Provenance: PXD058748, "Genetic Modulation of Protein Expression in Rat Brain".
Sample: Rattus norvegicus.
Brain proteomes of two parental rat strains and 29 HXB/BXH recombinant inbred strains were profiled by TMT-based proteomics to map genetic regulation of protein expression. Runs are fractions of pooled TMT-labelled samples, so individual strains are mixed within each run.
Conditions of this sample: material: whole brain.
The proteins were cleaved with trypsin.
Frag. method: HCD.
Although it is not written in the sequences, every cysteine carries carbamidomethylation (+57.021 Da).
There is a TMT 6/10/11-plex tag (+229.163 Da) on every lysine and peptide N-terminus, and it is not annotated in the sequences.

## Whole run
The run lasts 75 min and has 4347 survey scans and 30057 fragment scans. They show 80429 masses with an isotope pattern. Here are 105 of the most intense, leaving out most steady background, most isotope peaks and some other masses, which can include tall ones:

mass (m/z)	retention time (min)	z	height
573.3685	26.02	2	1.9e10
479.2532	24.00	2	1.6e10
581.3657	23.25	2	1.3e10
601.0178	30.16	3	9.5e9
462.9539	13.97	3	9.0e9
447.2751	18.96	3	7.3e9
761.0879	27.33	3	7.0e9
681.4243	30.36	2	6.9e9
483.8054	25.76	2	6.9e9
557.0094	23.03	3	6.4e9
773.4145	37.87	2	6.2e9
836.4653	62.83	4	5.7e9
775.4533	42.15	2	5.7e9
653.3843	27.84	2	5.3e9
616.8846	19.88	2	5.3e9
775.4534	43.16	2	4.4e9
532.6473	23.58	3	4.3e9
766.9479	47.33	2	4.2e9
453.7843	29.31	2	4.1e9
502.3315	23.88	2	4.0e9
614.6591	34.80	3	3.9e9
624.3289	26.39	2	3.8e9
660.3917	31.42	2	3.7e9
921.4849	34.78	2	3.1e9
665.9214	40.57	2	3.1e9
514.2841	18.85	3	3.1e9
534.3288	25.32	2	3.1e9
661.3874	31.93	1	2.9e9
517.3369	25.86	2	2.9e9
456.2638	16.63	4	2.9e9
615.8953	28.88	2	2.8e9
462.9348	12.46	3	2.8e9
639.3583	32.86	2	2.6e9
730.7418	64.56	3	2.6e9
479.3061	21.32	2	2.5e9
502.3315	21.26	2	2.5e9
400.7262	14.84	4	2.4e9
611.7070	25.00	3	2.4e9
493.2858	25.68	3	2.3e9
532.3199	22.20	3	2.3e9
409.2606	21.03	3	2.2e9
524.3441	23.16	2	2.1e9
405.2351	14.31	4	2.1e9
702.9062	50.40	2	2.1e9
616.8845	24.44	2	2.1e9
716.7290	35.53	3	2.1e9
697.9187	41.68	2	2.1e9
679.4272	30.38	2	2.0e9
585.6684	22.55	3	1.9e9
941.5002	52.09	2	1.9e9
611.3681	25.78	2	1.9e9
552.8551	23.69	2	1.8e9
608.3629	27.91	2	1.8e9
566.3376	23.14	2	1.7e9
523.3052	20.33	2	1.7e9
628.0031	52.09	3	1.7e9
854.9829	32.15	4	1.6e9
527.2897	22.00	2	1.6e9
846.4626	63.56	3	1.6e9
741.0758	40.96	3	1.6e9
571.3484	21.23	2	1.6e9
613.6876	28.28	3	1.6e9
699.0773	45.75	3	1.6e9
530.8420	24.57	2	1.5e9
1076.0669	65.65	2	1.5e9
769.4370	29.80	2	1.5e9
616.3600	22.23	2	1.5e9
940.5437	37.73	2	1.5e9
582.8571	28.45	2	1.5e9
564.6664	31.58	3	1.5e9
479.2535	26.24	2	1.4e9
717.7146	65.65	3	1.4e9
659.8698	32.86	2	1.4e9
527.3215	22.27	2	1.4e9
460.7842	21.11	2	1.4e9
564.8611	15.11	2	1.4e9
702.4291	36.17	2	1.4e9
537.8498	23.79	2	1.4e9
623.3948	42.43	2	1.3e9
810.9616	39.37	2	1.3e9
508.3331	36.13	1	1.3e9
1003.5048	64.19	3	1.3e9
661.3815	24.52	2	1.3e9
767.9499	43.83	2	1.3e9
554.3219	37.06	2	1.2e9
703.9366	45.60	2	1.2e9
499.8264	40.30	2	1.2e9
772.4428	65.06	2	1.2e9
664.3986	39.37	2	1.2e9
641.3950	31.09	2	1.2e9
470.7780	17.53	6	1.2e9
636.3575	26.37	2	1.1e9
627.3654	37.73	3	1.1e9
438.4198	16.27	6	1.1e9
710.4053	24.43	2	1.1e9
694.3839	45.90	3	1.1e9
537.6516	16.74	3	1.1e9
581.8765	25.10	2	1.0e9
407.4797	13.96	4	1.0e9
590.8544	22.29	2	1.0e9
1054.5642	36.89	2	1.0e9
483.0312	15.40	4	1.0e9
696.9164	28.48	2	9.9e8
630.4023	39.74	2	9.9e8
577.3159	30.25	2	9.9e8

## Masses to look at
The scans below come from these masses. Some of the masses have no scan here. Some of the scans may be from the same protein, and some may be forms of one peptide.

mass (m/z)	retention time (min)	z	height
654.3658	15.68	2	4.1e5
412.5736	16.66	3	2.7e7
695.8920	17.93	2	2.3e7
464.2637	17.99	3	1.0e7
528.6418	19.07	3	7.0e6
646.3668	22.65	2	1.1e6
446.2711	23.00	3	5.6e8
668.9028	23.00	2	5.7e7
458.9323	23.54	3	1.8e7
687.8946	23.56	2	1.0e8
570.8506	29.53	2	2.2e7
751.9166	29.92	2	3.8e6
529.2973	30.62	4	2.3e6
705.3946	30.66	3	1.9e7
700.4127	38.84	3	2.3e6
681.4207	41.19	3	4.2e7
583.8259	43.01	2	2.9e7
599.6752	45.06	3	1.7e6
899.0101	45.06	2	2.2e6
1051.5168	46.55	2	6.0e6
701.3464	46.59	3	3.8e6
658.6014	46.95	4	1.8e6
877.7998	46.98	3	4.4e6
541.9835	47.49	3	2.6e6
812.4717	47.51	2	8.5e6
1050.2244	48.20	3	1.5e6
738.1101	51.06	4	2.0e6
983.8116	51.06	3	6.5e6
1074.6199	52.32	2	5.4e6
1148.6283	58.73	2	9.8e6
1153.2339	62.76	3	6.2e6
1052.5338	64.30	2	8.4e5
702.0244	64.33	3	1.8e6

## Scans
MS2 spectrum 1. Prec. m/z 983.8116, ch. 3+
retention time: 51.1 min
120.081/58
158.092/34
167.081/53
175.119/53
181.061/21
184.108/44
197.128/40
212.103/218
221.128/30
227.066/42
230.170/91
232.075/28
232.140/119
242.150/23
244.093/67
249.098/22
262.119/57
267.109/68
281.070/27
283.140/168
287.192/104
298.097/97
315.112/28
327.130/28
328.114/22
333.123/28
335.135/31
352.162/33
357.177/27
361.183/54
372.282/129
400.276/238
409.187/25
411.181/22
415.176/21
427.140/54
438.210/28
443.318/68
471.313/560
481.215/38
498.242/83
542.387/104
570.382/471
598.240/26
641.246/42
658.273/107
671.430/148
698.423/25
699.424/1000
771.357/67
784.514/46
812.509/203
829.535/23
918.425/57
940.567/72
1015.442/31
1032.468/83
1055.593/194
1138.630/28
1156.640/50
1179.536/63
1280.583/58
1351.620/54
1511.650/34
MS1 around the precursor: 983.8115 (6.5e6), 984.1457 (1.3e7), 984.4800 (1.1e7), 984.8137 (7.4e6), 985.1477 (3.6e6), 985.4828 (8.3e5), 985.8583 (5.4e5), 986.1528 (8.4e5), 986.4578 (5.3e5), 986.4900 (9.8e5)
Possible sequences:
* GIAVEIQDTPNACATFNFLCHEGR	very strong, 99%
Source protein: NADH dehydrogenase [ubiquinone] 1 alpha subcomplex assembly factor 3 (Ndufaf3, O08776)
Peak annotations:
699.424: b5
471.313: b3
570.382: b4
400.276: b2
212.103: PN internal
812.509: b6
1055.593: b8
283.140: PNA internal
671.430: a5
372.282: a2
232.140: y2
658.273: y5
287.192: b1
542.387: a4
298.097: CH internal
230.170: intact tag
1032.468: y8
498.242: y4
940.567: b7
443.318: a3
267.109: HE internal
771.357: y6
244.093: QD internal
1179.536: y9
1280.583: y10
120.081: immonium F
262.119: FN internal
918.425: y7
361.183: y3
427.140: CHE internal
1351.620: y11
175.119: y1
1156.640: b9
784.514: a6
184.108: PN-28 internal
641.246: y5-17
481.215: y4-17
158.092: y1-17
1511.650: y12
1015.442: y8-17
232.075: AC internal
1138.630: b9-18
315.112: CAT-18 internal
333.123: CAT internal
357.177: IQD internal
409.187: FNF internal
242.150: IQ internal
411.181: LCH internal
249.098: HE-18 internal

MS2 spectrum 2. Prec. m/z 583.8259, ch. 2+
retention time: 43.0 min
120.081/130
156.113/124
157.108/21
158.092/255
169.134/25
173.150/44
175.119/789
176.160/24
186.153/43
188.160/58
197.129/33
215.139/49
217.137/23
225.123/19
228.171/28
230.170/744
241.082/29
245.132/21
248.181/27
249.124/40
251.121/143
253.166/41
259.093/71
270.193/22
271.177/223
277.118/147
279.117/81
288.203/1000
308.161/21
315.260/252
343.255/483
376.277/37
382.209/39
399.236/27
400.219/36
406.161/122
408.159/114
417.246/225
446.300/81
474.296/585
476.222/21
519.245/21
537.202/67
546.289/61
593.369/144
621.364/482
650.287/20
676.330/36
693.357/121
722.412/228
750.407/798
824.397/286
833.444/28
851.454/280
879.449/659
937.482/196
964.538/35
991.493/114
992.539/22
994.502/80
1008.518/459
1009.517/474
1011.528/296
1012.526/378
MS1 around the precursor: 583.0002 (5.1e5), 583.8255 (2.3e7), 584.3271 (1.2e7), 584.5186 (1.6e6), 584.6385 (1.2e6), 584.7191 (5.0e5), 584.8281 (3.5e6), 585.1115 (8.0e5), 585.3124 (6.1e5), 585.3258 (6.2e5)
Possible sequences:
* LMFEELR	very strong, 99%
Source protein: RNA-splicing ligase RtcB homolog (Rtcb, Q6AYT3)
Peak annotations:
288.203: y2
750.407: b4
175.119: y1
230.170: intact tag
879.449: b5
474.296: b2
343.255: b1
621.364: b3
824.397: y6
851.454: a5
158.092: y1-17
315.260: a1
722.412: a4
417.246: y3
271.177: y2-17
277.118: FE internal
593.369: a3
251.121: MF-28 internal
120.081: immonium F
406.161: FEE internal
693.357: y5
408.159: MFE internal
446.300: a2
279.117: MF internal
259.093: EE internal
537.202: MFEE internal
546.289: y4
249.124: FE-28 internal
400.219: y3-17
676.330: y5-17
964.538: a6
241.082: EE-18 internal
399.236: y3-18
992.539: b6
270.193: y2-18
519.245: FEEL internal
157.108: y1-18

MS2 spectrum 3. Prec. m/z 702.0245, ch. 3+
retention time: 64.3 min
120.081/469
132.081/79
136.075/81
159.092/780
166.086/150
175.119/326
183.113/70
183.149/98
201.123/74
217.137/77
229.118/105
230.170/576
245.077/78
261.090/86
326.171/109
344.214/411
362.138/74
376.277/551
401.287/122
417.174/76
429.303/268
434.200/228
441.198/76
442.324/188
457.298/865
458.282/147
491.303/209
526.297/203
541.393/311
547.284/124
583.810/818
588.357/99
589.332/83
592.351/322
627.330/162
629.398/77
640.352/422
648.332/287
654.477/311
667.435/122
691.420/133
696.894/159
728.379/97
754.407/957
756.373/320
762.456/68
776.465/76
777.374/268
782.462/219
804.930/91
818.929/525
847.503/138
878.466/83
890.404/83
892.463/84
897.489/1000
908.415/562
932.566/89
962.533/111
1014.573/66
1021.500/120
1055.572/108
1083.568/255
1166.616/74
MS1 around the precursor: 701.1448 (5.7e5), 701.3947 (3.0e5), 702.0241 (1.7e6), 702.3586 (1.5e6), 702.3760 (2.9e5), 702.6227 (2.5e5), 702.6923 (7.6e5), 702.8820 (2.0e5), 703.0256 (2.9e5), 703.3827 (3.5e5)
Possible sequences:
* NIPIDDWIMETISGDR	very strong, 99%
Source protein: Netrin receptor DCC (Dcc, Q63155)
Peak annotations:
897.489: b6
457.298: b2
159.092: immonium W
230.170: intact tag
908.415: y8
344.214: b1
175.119: y1
648.332: y6
429.303: a2
777.374: y7
1083.568: b7
434.200: y4
782.462: b5
547.284: y5
667.435: b4
1021.500: y9
326.171: PID internal
1055.572: a7
890.404: y8-18
417.174: y4-17
441.198: PIDD internal
362.138: MET internal

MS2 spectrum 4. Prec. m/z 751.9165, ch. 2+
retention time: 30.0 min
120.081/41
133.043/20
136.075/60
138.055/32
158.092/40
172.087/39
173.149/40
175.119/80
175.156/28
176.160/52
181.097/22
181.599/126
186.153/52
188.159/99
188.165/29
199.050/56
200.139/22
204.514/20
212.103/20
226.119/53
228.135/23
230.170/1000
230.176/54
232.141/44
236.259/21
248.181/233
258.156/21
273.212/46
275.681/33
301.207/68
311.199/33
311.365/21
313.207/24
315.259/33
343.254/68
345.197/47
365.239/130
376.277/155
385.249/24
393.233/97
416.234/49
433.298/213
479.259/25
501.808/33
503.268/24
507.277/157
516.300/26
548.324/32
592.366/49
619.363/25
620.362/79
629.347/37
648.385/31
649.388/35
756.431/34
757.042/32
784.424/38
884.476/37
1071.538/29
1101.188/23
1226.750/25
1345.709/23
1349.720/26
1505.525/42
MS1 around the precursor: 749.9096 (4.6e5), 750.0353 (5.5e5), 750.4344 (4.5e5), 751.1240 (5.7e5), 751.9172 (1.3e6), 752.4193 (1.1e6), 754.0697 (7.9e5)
Possible sequences:
* YNLYTADGK	very strong, 99%
Source protein: Activating signal cointegrator 1 complex subunit 1 (Ascc1, G3V619)
Peak annotations:
230.170: intact tag
433.298: y2
507.277: b2
376.277: y1
365.239: a1
393.233: b1
620.362: b3
136.075: immonium Y
592.366: a3
884.476: b5
548.324: y3
619.363: y4

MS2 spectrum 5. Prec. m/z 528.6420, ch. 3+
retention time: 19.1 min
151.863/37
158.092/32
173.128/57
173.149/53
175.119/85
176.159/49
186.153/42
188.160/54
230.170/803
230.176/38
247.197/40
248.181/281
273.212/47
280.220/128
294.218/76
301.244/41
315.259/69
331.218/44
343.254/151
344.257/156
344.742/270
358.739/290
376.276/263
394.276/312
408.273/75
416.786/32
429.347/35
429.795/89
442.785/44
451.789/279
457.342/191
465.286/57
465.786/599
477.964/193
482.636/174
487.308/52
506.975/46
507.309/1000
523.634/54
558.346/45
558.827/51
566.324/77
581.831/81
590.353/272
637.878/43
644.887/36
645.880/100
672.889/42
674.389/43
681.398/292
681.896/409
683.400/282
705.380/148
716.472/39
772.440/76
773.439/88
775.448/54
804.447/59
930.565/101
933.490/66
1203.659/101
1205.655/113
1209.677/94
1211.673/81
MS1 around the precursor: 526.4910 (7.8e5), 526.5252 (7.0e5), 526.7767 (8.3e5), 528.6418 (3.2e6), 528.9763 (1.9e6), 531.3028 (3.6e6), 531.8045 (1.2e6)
Possible sequences:
* KEVDM[Oxidation]MK	strong, 95%
Source protein: N(G),N(G)-dimethylarginine dimethylaminohydrolase 1 (Ddah1, O08557)
Peak annotations:
507.309: precursor-64^3+
230.170: intact tag
465.786: b4^2+
358.739: b2^2+
590.353: y3-64
376.276: y1
705.380: y4-64
930.565: b4
294.218: b1^2+
408.273: b3^2+
933.490: y6-64
804.447: y5-64
716.472: b2

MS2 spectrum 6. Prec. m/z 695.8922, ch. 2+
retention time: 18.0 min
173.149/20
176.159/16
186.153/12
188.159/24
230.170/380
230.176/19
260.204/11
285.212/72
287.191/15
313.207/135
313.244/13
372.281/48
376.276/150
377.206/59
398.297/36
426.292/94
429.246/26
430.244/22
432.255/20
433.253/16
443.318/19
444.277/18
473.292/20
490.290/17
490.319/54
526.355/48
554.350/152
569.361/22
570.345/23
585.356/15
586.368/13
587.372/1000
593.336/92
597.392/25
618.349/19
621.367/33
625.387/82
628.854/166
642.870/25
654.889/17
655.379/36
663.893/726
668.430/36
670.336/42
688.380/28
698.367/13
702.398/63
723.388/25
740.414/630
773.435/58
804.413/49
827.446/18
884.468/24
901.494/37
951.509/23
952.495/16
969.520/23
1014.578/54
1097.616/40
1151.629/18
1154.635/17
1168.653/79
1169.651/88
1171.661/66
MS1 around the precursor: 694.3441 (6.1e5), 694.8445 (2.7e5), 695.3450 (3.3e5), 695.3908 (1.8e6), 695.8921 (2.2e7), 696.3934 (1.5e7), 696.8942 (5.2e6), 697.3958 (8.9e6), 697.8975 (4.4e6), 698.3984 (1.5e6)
Possible sequences:
* M[Oxidation]LQADPNK	very strong, 99%
Source protein: RNA-splicing ligase RtcB homolog (Rtcb, Q6AYT3)
Peak annotations:
587.372: y3
663.893: precursor-64^2+
740.414: b5-64
230.170: intact tag
554.350: b3-64
376.276: y1
426.292: b2-64
625.387: b4-64
702.398: y4
377.206: b1
773.435: y5
490.319: y2
1014.578: y7
804.413: b5
901.494: y6
884.468: y6-17
570.345: y3-17
951.509: b7-64
569.361: y3-18
473.292: y2-17
618.349: b3
490.290: b2

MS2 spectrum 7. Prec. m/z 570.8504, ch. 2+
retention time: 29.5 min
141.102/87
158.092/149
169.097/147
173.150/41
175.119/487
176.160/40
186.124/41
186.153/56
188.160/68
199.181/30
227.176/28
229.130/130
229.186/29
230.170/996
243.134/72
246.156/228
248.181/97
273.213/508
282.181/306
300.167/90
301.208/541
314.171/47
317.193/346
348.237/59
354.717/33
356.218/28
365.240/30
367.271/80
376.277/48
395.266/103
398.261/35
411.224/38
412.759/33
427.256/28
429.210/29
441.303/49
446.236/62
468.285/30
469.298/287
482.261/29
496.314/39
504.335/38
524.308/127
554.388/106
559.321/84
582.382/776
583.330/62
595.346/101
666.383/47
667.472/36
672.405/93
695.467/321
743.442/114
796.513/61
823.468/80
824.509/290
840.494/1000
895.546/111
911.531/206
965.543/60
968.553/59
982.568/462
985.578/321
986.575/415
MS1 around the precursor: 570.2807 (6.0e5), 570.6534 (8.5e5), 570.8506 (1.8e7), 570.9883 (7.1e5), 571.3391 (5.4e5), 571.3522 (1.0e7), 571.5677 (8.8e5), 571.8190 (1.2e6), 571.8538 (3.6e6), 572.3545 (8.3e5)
Possible sequences:
* APALLEAAR	very strong, 99%
Source protein: PiggyBac transposable element derived 5 (Pgbd5, D3ZSZ4)
Peak annotations:
840.494: y8
230.170: intact tag
582.382: b4
301.208: b1
273.213: a1
175.119: y1
317.193: y3
695.467: b5
282.181: PAL internal
824.509: b6
469.298: b3
246.156: y2
158.092: y1-17
169.097: PA internal
229.130: y2-17
524.308: PALLE internal
743.442: y7
895.546: b7
554.388: a4
395.266: PALL internal
595.346: PALLEA internal
672.405: y6
300.167: y3-17
141.102: PA-28 internal
559.321: y5
823.468: y8-17
243.134: LE internal
446.236: y4
796.513: a6
441.303: a3
314.171: LEA internal
667.472: a5
398.261: b2
199.181: LL-28 internal
429.210: y4-17
227.176: LL internal
427.256: ALLE internal
356.218: LLE internal

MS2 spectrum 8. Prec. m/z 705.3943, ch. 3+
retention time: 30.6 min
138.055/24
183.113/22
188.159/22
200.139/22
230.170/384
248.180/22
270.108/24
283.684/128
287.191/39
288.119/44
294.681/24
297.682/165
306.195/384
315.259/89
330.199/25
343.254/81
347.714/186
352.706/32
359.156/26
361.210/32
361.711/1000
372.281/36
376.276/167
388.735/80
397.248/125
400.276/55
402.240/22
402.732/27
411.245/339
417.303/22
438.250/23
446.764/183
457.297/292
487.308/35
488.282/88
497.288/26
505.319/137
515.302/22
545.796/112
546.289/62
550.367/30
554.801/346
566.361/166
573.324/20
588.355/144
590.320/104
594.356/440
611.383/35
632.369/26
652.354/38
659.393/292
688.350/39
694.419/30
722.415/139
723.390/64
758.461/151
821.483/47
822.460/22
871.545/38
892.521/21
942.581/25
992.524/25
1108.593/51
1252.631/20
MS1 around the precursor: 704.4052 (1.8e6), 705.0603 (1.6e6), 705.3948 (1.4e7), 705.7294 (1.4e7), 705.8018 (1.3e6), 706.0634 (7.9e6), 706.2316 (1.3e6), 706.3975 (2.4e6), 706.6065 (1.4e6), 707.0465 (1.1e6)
Possible sequences:
* GLGHQVATDALVAM[Oxidation]EK	very strong, 99%
Source protein: RNA-splicing ligase RtcB homolog (Rtcb, Q6AYT3)
Peak annotations:
361.711: b5^2+
594.356: b4
230.170: intact tag
554.801: b9^2+
411.245: b6^2+
457.297: b3
659.393: y4-64
446.764: b7^2+
376.276: y1
566.361: a4
297.682: b4^2+
758.461: y5-64
588.355: y3-64
722.415: b5
505.319: y2
545.796: b9-18^2+
590.320: b10^2+
723.390: y4
546.289: b9-17^2+
400.276: b2
1108.593: b9
821.483: b6
288.119: ATD internal
287.191: b1
652.354: y3
871.545: y6-64
372.281: a2
487.308: y2-18
352.706: b5-18^2+
694.419: a5
402.732: b6-17^2+
497.288: b8^2+
359.156: ATDA internal
942.581: y7-64
270.108: ATD-18 internal
438.250: b7-17^2+
402.240: b6-18^2+
822.460: y5
892.521: b7

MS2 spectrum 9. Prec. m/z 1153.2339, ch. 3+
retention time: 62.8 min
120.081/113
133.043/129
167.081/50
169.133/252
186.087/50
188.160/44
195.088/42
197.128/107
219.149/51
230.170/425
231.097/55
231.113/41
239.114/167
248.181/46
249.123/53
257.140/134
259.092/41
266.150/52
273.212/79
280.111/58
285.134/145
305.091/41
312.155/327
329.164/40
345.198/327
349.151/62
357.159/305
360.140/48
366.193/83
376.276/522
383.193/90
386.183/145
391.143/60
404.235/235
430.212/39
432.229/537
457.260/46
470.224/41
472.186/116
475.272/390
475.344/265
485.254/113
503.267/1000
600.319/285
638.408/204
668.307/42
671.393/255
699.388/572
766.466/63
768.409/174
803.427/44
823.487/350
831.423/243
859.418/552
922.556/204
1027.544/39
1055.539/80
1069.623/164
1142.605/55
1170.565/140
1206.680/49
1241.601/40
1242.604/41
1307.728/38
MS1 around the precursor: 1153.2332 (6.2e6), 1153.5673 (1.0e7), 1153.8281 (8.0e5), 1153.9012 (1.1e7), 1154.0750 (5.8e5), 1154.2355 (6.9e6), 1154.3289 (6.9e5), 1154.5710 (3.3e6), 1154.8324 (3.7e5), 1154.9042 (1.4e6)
Possible sequences:
* DSAPVCPVDASGCFTEEVTHFVGQYVK	very strong, 99%
Source protein: Isoleucine--tRNA ligase, cytoplasmic (Iars1, F1LS86)
Peak annotations:
503.267: b3
699.388: b5
859.418: b6
432.229: b2
376.276: y1
230.170: intact tag
475.272: a3
823.487: y5
312.155: PVD internal
345.198: b1
357.159: PVC internal
600.319: b4
475.344: y2
671.393: a5
169.133: PV-28 internal
831.423: a6
404.235: a2
638.408: y3
922.556: y6
239.114: TH internal
1069.623: y7
386.183: THF internal
285.134: HF internal
1170.565: b9
257.140: HF-28 internal
133.043: immonium C(cam)
472.186: CPVD internal
120.081: immonium F
485.254: b3-18
197.128: PV internal
383.193: PVDA internal
1055.539: b8
766.466: y4
349.151: GQY internal
231.097: TE internal
249.123: FT internal
186.087: GQ internal
1206.680: y8
360.140: TEE internal
668.307: PVCPVD internal
259.092: EE internal
470.224: PVDAS internal
305.091: SGC internal
1242.604: y20-18^2+
231.113: FT-18 internal
1241.601: b10
1027.544: a8
1307.728: y9

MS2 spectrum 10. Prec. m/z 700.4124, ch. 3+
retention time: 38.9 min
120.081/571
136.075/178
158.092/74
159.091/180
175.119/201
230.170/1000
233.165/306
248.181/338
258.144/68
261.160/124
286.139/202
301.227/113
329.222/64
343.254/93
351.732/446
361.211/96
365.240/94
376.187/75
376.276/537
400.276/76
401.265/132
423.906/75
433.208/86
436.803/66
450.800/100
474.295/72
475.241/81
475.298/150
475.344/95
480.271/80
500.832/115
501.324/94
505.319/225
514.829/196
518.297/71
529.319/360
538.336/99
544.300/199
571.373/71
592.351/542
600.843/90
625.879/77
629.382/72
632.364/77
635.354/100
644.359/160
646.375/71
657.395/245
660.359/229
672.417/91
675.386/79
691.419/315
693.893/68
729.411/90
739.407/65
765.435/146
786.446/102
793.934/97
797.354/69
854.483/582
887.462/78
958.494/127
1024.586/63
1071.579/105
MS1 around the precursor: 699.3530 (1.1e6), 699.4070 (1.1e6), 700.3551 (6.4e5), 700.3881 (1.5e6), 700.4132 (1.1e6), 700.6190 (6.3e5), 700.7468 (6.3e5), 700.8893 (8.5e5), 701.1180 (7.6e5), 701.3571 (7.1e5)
Possible sequences:
* KDVVQLGDVVQGVER	very strong, 99%
Source protein: Sirtuin 3 (Sirt3, A0A8I5XWT5)
Peak annotations:
230.170: intact tag
351.732: b2^2+
657.395: b8^2+
175.119: y1
514.829: b5^2+
401.265: b3^2+
958.494: y9
1071.579: y10
786.446: y7
450.800: b4^2+
158.092: y1-17
571.373: b6^2+

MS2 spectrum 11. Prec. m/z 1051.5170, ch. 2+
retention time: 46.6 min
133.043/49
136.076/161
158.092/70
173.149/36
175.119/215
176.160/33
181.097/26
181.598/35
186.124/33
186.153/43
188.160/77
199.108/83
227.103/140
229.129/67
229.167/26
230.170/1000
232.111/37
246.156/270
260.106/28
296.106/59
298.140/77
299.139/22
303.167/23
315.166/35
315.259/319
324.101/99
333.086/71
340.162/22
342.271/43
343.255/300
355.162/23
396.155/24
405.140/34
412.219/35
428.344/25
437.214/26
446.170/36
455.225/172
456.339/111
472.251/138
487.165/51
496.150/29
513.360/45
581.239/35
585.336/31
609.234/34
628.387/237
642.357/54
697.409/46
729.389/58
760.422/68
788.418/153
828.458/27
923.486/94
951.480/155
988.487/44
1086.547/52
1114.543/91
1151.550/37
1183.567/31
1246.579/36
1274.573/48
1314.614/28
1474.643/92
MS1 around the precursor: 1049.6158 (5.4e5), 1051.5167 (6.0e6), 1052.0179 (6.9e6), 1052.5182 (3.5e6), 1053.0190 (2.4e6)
Possible sequences:
* ILGDCYYCVSGLPEAR	very strong, 99%
Source protein: Adenylate cyclase type 5 (Adcy5, Q04400) (or a close relative)
Peak annotations:
230.170: intact tag
315.259: a1
343.255: b1
246.156: y2
628.387: b4
175.119: y1
455.225: y4-17
136.076: immonium Y
951.480: b6
788.418: b5
227.103: PE internal
472.251: y4
456.339: b2
324.101: CY internal
923.486: a6
1474.643: y12
1114.543: b7
199.108: PE-28 internal
298.140: PEA internal
333.086: GDC internal
158.092: y1-17
760.422: a5
229.129: y2-17
296.106: CY-28 internal
729.389: y7
642.357: y6
1086.547: a7
487.165: CYY internal
133.043: immonium C(cam)
1274.573: b8
513.360: b3
988.487: y9
232.111: CV-28 internal
1151.550: y10
446.170: LGDC internal
1246.579: a8
585.336: y5
496.150: GDCY internal
1314.614: y11
260.106: CV internal
828.458: y8
428.344: a2

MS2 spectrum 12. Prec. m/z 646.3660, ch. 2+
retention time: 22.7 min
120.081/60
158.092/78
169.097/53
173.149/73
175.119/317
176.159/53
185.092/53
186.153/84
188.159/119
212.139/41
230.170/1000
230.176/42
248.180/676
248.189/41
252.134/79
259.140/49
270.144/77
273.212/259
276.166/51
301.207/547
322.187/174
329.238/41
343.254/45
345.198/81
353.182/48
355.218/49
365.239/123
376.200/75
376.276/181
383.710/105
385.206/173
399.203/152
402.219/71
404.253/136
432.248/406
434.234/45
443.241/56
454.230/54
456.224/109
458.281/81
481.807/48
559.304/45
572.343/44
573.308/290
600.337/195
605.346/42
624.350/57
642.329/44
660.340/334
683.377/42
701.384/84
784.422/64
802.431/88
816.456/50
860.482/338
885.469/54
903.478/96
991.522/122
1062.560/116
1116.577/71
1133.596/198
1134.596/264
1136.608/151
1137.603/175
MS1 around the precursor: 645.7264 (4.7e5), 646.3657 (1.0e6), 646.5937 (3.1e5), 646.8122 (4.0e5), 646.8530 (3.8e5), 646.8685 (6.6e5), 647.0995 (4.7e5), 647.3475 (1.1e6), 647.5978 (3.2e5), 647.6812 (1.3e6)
Possible sequences:
* AMPATTTLTR	very strong, 99%
Source protein: Acyl-CoA dehydrogenase family, member 10 (Acad10, A0ABZ3NNP8)
Peak annotations:
230.170: intact tag
301.207: b1
432.248: b2
860.482: y8
175.119: y1
273.212: a1
600.337: b4
404.253: a2
991.522: y9
903.478: b7
802.431: b6
701.384: b5
252.134: PAT-18 internal
158.092: y1-17
270.144: PAT internal
784.422: b6-18
885.469: b7-18
276.166: y2
259.140: y2-17
572.343: a4
683.377: b5-18

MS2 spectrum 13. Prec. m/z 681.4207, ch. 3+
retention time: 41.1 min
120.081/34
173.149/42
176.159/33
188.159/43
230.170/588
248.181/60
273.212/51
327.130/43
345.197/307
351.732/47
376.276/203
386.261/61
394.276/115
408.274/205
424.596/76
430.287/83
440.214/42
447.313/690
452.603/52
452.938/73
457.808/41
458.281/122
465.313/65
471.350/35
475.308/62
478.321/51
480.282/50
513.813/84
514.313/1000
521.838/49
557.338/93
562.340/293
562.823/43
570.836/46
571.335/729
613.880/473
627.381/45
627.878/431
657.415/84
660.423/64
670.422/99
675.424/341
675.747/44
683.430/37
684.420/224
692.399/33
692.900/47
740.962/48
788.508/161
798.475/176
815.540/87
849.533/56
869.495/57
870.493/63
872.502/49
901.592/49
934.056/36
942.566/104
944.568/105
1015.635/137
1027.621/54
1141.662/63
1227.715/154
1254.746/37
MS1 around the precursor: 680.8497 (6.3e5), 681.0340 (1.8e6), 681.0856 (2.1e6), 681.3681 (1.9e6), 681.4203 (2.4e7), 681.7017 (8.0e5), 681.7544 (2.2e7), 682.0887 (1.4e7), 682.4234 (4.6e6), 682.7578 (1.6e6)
Possible sequences:
* DIKPDNLLLDAK	very strong, 99%
Source protein: non-specific serine/threonine protein kinase (Stk38l, A0ABK0LVI7)
Peak annotations:
514.313: b5^2+
571.335: b6^2+
447.313: y2
230.170: intact tag
627.878: b7^2+
675.424: y4
345.197: b1
562.340: y3
684.420: b8^2+
408.274: b3^2+
376.276: y1
798.475: b10^2+
788.508: y5
1227.715: y9
1015.635: y7
458.281: b2
815.540: b3
657.415: y4-18
430.287: a2
1141.662: b6
849.533: y11^2+
1027.621: b5
901.592: y6
740.962: b9^2+
675.747: precursor-17^3+
327.130: PDN internal
562.823: b6-17^2+
440.214: PDNL internal
683.430: IKPD internal
1254.746: b7
471.350: IK internal

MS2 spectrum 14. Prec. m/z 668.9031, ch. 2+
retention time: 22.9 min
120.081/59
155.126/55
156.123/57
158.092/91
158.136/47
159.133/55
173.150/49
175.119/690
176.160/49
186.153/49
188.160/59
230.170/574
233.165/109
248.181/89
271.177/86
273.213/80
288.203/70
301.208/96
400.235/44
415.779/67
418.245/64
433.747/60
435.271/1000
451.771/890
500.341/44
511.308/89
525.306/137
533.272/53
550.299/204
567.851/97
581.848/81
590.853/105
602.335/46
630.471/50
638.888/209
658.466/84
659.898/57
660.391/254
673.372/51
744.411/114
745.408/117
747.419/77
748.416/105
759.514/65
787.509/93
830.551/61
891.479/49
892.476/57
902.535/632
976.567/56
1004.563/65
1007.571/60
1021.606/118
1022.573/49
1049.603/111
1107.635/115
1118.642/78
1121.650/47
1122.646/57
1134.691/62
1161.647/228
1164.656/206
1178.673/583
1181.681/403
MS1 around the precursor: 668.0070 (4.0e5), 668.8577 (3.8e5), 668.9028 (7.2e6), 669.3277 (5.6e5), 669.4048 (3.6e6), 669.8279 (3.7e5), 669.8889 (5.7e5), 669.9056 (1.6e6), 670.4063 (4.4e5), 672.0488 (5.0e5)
Possible sequences:
* AKEDFLR	very strong, 99%
Source protein: cAMP-dependent protein kinase catalytic subunit beta (Prkacb, P68182)
Peak annotations:
435.271: y3
451.771: b4^2+
175.119: y1
902.535: b4
230.170: intact tag
660.391: precursor-17^2+
550.299: y4
525.306: b5^2+
1021.606: a5
1049.603: b5
301.208: b1
787.509: b3
158.092: y1-17
271.177: y2-17
658.466: b2
581.848: b6^2+
273.213: a1
288.203: y2
759.514: a3
418.245: y3-17
120.081: immonium F
659.898: precursor-18^2+
533.272: y4-17
630.471: a2
602.335: KED internal

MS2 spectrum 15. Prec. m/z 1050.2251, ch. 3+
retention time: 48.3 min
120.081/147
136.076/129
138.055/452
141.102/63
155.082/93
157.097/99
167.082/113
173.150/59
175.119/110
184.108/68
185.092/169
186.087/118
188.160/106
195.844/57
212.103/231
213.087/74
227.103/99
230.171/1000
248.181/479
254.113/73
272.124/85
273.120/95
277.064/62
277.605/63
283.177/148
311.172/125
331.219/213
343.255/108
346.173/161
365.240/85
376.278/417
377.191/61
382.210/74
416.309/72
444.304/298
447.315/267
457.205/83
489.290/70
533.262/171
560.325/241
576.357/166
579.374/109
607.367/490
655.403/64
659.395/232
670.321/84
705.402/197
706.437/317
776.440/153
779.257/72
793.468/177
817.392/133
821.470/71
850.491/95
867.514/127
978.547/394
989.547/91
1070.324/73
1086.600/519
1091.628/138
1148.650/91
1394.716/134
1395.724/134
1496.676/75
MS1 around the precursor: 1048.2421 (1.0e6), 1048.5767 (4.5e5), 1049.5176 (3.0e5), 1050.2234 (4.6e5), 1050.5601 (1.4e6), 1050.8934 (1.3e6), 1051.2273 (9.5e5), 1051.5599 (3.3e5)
Possible sequences:
* TIYVSGQIGMDPSSGQLVPGGVAEEAK	very strong, 99%
Source protein: 2-iminobutanoate/2-iminopropanoate deaminase (Rida, P52759)
Peak annotations:
230.171: intact tag
1086.600: y9
607.367: b3
376.278: y1
978.547: b7
706.437: b4
444.304: b2
447.315: y2
212.103: PGG internal
331.219: b1
705.402: y4
793.468: b5
185.092: PS internal
576.357: y3
776.440: y5
1091.628: b8
1395.724: b11 13C
1394.716: b11
136.076: immonium Y
311.172: VPGG internal
186.087: GQ internal
167.082: PS-18 internal
579.374: a3
157.097: GV internal
850.491: b6
273.120: SGQ internal
155.082: PG internal
989.547: y8
1148.650: b9
272.124: PSS internal
457.205: PSSGQ internal
213.087: DP internal
382.210: PGGVA internal
254.113: PSS-18 internal
416.309: a2

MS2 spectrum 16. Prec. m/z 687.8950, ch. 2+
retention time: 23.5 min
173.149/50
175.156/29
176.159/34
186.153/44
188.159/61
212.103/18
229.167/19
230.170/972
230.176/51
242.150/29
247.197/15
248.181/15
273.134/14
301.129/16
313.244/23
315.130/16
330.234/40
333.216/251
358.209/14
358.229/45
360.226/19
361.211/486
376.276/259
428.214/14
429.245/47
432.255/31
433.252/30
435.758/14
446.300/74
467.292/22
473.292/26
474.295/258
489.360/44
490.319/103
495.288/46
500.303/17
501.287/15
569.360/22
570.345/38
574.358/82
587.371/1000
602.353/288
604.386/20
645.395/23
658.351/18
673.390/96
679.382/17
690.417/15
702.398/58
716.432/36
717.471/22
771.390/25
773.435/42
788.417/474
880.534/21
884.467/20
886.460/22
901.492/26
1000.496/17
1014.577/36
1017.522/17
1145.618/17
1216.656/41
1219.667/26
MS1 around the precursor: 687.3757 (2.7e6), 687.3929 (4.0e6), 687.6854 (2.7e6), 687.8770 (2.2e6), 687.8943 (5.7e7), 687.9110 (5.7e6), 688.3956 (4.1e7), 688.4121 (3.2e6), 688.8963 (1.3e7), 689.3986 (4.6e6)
Relative to scan 6, this peptide measures about 15.99 Da lighter. The peaks in common include that scan's y1, y2, y3, y4, y5, y6 and y7. Moved by the same mass: scan 6's b1 to 361.211, b2 to 474.295, b3 to 602.353, b5 to 788.417.
Possible sequences:
* MLQADPNK	very strong, 99%
Source protein: RNA-splicing ligase RtcB homolog (Rtcb, Q6AYT3)
Peak annotations:
587.371: y3
230.170: intact tag
361.211: b1
788.417: b5
602.353: b3
376.276: y1
474.295: b2
333.216: a1
490.319: y2
673.390: b4
574.358: a3
446.300: a2
702.398: y4
773.435: y5
570.345: y3-17
1014.577: y7
242.150: LQ internal
473.292: y2-17
901.492: y6
771.390: b5-17
645.395: a4
569.360: y3-18
884.467: y6-17
212.103: PN internal
679.382: precursor-17^2+
315.130: QAD internal
428.214: LQAD internal

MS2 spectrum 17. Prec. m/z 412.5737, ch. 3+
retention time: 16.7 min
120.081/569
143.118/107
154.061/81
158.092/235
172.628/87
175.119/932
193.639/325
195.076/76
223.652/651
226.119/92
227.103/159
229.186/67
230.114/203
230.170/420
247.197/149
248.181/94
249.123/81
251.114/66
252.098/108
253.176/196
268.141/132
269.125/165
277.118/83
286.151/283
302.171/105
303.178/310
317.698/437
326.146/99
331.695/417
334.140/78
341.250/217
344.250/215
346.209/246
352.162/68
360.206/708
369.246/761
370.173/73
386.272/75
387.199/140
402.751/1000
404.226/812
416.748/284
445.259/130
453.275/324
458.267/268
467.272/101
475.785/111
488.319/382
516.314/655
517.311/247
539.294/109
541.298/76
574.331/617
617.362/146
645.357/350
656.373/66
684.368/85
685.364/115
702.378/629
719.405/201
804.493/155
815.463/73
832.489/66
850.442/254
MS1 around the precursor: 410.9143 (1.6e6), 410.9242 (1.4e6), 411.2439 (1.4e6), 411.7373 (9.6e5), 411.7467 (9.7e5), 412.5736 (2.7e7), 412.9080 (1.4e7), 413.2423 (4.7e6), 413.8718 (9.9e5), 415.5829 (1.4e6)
Possible sequences:
* RFEGLTQR	very strong, 99%
Source protein: non-specific serine/threonine protein kinase (Stk38l, A0ABK0LVI7)
Peak annotations:
175.119: y1
404.226: y3
360.206: b4^2+
516.314: b2-17
702.378: b4-17
574.331: y5
120.081: immonium F
230.170: intact tag
331.695: b3^2+
645.357: b3-17
193.639: b1^2+
303.178: y2
416.748: b5^2+
286.151: y2-17
458.267: b6-18^2+
850.442: y7
517.311: y4
158.092: y1-17
230.114: TQ internal
719.405: b4
804.493: a5
387.199: y3-17
685.364: y6-18
467.272: b6^2+
277.118: FE internal
249.123: FE-28 internal
334.140: FEG internal
386.272: b1
815.463: b5-17
832.489: b5

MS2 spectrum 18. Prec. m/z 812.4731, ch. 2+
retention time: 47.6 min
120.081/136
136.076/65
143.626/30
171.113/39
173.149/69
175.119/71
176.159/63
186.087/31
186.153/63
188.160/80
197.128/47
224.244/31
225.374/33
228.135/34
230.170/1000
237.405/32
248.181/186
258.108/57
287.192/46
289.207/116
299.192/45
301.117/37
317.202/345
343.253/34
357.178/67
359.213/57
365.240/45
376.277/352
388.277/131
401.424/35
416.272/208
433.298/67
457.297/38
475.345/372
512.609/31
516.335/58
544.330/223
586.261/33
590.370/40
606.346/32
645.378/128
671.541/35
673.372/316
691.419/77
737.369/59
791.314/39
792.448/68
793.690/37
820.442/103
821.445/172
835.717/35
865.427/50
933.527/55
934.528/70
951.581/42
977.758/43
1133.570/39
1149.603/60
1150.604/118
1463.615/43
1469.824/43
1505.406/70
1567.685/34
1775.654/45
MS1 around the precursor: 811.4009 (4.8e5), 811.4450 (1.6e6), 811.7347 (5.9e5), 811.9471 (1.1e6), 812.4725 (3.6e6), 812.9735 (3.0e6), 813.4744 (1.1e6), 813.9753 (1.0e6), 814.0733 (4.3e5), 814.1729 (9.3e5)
Possible sequences:
* SVQEFLTDVK	very strong, 99%
Source protein: Tyrosine-protein kinase BAZ1B (Baz1b, A6J0E2)
Peak annotations:
230.170: intact tag
475.345: y2
376.277: y1
317.202: b1
673.372: b4
544.330: b3
416.272: b2
120.081: immonium F
388.277: a2
645.378: a4
289.207: a1
820.442: b5
691.419: y4
792.448: a5
357.178: VQE internal
1149.603: b8
516.335: a3
258.108: QE internal
933.527: b6
951.581: y6
590.370: y3
228.135: VQ internal

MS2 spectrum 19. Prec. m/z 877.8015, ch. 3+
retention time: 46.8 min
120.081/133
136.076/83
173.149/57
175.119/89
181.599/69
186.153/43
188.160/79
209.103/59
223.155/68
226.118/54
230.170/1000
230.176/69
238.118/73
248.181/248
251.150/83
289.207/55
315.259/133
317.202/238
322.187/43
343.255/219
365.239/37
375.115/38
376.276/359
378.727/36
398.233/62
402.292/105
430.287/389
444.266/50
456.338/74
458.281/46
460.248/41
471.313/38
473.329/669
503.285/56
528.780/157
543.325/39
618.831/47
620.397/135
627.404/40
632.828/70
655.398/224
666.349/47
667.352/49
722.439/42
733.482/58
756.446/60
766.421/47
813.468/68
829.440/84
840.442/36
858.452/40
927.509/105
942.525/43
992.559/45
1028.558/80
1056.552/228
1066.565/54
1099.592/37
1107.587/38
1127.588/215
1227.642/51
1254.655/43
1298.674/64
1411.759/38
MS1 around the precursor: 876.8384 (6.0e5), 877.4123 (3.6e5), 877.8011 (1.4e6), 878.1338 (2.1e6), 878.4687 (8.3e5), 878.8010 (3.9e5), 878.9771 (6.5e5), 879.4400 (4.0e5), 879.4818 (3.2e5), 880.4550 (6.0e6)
Possible sequences:
* SLPQTGNEAHLFDSGDIFPK	very strong, 99%
Source protein: WASH complex subunit 2 (Washc2, Q80X08)
Peak annotations:
230.170: intact tag
473.329: y2
430.287: b2
376.276: y1
317.202: b1
1056.552: b8
655.398: b4
1127.588: b9
620.397: y3
120.081: immonium F
402.292: a2
927.509: b7
251.150: HL internal
1028.558: a8
632.828: b10^2+
223.155: HL-28 internal
813.468: b6
756.446: b5
209.103: AH internal
733.482: y4
289.207: a1
226.118: PQ internal
444.266: y6-18^2+
618.831: y9-18^2+
992.559: y7
1254.655: y9
322.187: AHL internal
627.404: a4
1107.587: y8
375.115: DSGD internal
1099.592: a9

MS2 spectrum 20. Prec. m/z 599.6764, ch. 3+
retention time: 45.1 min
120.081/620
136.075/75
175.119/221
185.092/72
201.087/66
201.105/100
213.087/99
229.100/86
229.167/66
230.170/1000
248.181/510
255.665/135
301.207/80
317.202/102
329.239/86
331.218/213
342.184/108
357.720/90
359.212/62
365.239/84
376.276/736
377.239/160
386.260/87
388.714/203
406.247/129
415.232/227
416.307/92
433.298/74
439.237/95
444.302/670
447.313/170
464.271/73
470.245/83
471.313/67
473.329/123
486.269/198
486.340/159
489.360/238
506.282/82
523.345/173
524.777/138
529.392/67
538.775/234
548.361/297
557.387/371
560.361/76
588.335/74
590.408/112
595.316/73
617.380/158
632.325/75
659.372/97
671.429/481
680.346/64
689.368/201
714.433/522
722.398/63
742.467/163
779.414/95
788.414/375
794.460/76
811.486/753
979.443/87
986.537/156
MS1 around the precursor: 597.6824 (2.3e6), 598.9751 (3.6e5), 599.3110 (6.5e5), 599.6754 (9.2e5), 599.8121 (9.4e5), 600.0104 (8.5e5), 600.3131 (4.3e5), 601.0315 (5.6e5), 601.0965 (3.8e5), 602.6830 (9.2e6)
Possible sequences:
* TLINAEDPPMIVVR	very strong, 99%
Source protein: IQ motif containing GTPase activating protein 1 (Iqgap1, A0A8I6AJK7)
Peak annotations:
230.170: intact tag
811.486: y7
444.302: b2
714.433: y6
671.429: b4
557.387: b3
175.119: y1
331.218: b1
742.467: b5
486.340: y4
617.380: y5
986.537: b7
406.247: y7^2+
342.184: PMI internal
439.237: PPMI internal
416.307: a2
357.720: y6^2+
794.460: y7-17
529.392: a3

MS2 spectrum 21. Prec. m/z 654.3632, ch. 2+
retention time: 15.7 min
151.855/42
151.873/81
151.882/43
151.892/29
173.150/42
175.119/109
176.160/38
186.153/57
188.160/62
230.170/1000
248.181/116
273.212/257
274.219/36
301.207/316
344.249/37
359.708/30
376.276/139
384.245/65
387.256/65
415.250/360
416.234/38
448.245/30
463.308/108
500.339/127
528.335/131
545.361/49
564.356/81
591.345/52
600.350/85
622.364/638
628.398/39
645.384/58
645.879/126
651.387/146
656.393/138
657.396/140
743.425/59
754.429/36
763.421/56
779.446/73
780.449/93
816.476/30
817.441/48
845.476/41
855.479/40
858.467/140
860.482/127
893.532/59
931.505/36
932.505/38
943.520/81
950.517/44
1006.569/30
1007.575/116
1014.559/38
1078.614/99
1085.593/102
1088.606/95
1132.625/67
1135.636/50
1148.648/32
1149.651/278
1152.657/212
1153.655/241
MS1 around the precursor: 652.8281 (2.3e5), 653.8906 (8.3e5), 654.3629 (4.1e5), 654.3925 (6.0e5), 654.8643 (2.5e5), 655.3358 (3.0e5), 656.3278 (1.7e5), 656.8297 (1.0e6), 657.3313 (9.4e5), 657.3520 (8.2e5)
Against scan 12, this peptide measures about 15.99 Da heavier. Shared peaks include scan 12's b1, y1 and y8. Shifted by that mass: that scan's b2 to 448.245.
Possible sequences:
* AM[Oxidation]PATTTLTR	strong, 90%
Source protein: Acyl-CoA dehydrogenase family, member 10 (Acad10, A0ABZ3NNP8)
Peak annotations:
230.170: intact tag
622.364: precursor-64^2+
301.207: b1
273.212: a1
860.482: y8
175.119: y1
943.520: y9-64
384.245: b2-64
591.345: y5
855.479: b7-64
754.429: b6-64
448.245: b2
Further peaks fit a co-eluting peptide: ANLQSTSK, 2+, precursor 653.89. Ions: y1 376.276, b2 415.250, y2 463.308, b3 528.335, y3 564.356, y4 651.387, b4 656.393, b5 743.425, y5 779.446, b7 931.505, y7 1006.569

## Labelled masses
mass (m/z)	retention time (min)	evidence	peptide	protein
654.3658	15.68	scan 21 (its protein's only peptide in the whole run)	AM[Oxidation]PATTTLTR	Acad10 (rests on one peptide)
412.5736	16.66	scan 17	RFEGLTQR	Stk38l
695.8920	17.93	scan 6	M[Oxidation]LQADPNK	Rtcb
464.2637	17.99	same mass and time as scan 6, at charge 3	M[Oxidation]LQADPNK	Rtcb
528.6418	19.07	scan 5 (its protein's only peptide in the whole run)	KEVDM[Oxidation]MK	Ddah1 (rests on one peptide)
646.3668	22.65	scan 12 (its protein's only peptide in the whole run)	AMPATTTLTR	Acad10 (rests on one peptide)
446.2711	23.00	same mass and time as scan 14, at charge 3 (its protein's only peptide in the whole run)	AKEDFLR	Prkacb (rests on one peptide)
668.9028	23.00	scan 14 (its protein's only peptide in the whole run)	AKEDFLR	Prkacb (rests on one peptide)
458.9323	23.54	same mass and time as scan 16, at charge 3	MLQADPNK	Rtcb
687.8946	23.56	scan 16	MLQADPNK	Rtcb
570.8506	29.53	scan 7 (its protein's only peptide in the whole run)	APALLEAAR	Pgbd5 (rests on one peptide)
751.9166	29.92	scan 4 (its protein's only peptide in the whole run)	YNLYTADGK	Ascc1 (rests on one peptide)
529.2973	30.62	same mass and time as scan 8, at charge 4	GLGHQVATDALVAM[Oxidation]EK	Rtcb
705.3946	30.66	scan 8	GLGHQVATDALVAM[Oxidation]EK	Rtcb
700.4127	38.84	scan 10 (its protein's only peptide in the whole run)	KDVVQLGDVVQGVER	Sirt3 (rests on one peptide)
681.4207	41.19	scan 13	DIKPDNLLLDAK	Stk38l
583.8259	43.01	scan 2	LMFEELR	Rtcb
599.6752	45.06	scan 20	TLINAEDPPMIVVR	Iqgap1
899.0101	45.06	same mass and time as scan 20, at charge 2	TLINAEDPPMIVVR	Iqgap1
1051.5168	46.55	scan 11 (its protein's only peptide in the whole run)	ILGDCYYCVSGLPEAR	Adcy5 (or a close relative) (rests on one peptide)
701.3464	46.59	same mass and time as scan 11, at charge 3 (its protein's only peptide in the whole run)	ILGDCYYCVSGLPEAR	Adcy5 (or a close relative) (rests on one peptide)
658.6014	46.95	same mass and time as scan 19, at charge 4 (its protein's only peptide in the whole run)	SLPQTGNEAHLFDSGDIFPK	Washc2 (rests on one peptide)
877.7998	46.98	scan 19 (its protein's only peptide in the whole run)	SLPQTGNEAHLFDSGDIFPK	Washc2 (rests on one peptide)
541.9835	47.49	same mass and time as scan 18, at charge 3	SVQEFLTDVK	Baz1b
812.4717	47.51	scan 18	SVQEFLTDVK	Baz1b
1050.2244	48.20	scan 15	TIYVSGQIGMDPSSGQLVPGGVAEEAK	Rida
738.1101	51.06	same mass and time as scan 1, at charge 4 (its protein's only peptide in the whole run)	GIAVEIQDTPNACATFNFLCHEGR	Ndufaf3 (rests on one peptide)
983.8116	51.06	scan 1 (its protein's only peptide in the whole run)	GIAVEIQDTPNACATFNFLCHEGR	Ndufaf3 (rests on one peptide)
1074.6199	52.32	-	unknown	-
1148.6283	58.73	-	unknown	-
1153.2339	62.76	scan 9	DSAPVCPVDASGCFTEEVTHFVGQYVK	Iars1
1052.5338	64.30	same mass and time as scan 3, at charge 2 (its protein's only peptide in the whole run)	NIPIDDWIMETISGDR	Dcc (rests on one peptide)
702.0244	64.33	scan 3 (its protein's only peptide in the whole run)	NIPIDDWIMETISGDR	Dcc (rests on one peptide)

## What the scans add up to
- Scans 2, 6, 8 and 16: 3 peptides of RNA-splicing ligase RtcB homolog (Rtcb, Q6AYT3). These scans cover residues 45-51, 199-206 and 264-279 of its 505 residues.
- Scans 13 and 17: 2 peptides of non-specific serine/threonine protein kinase (Stk38l, A0ABK0LVI7). These scans cover residues 222-233 and 454-461 of its 473 residues.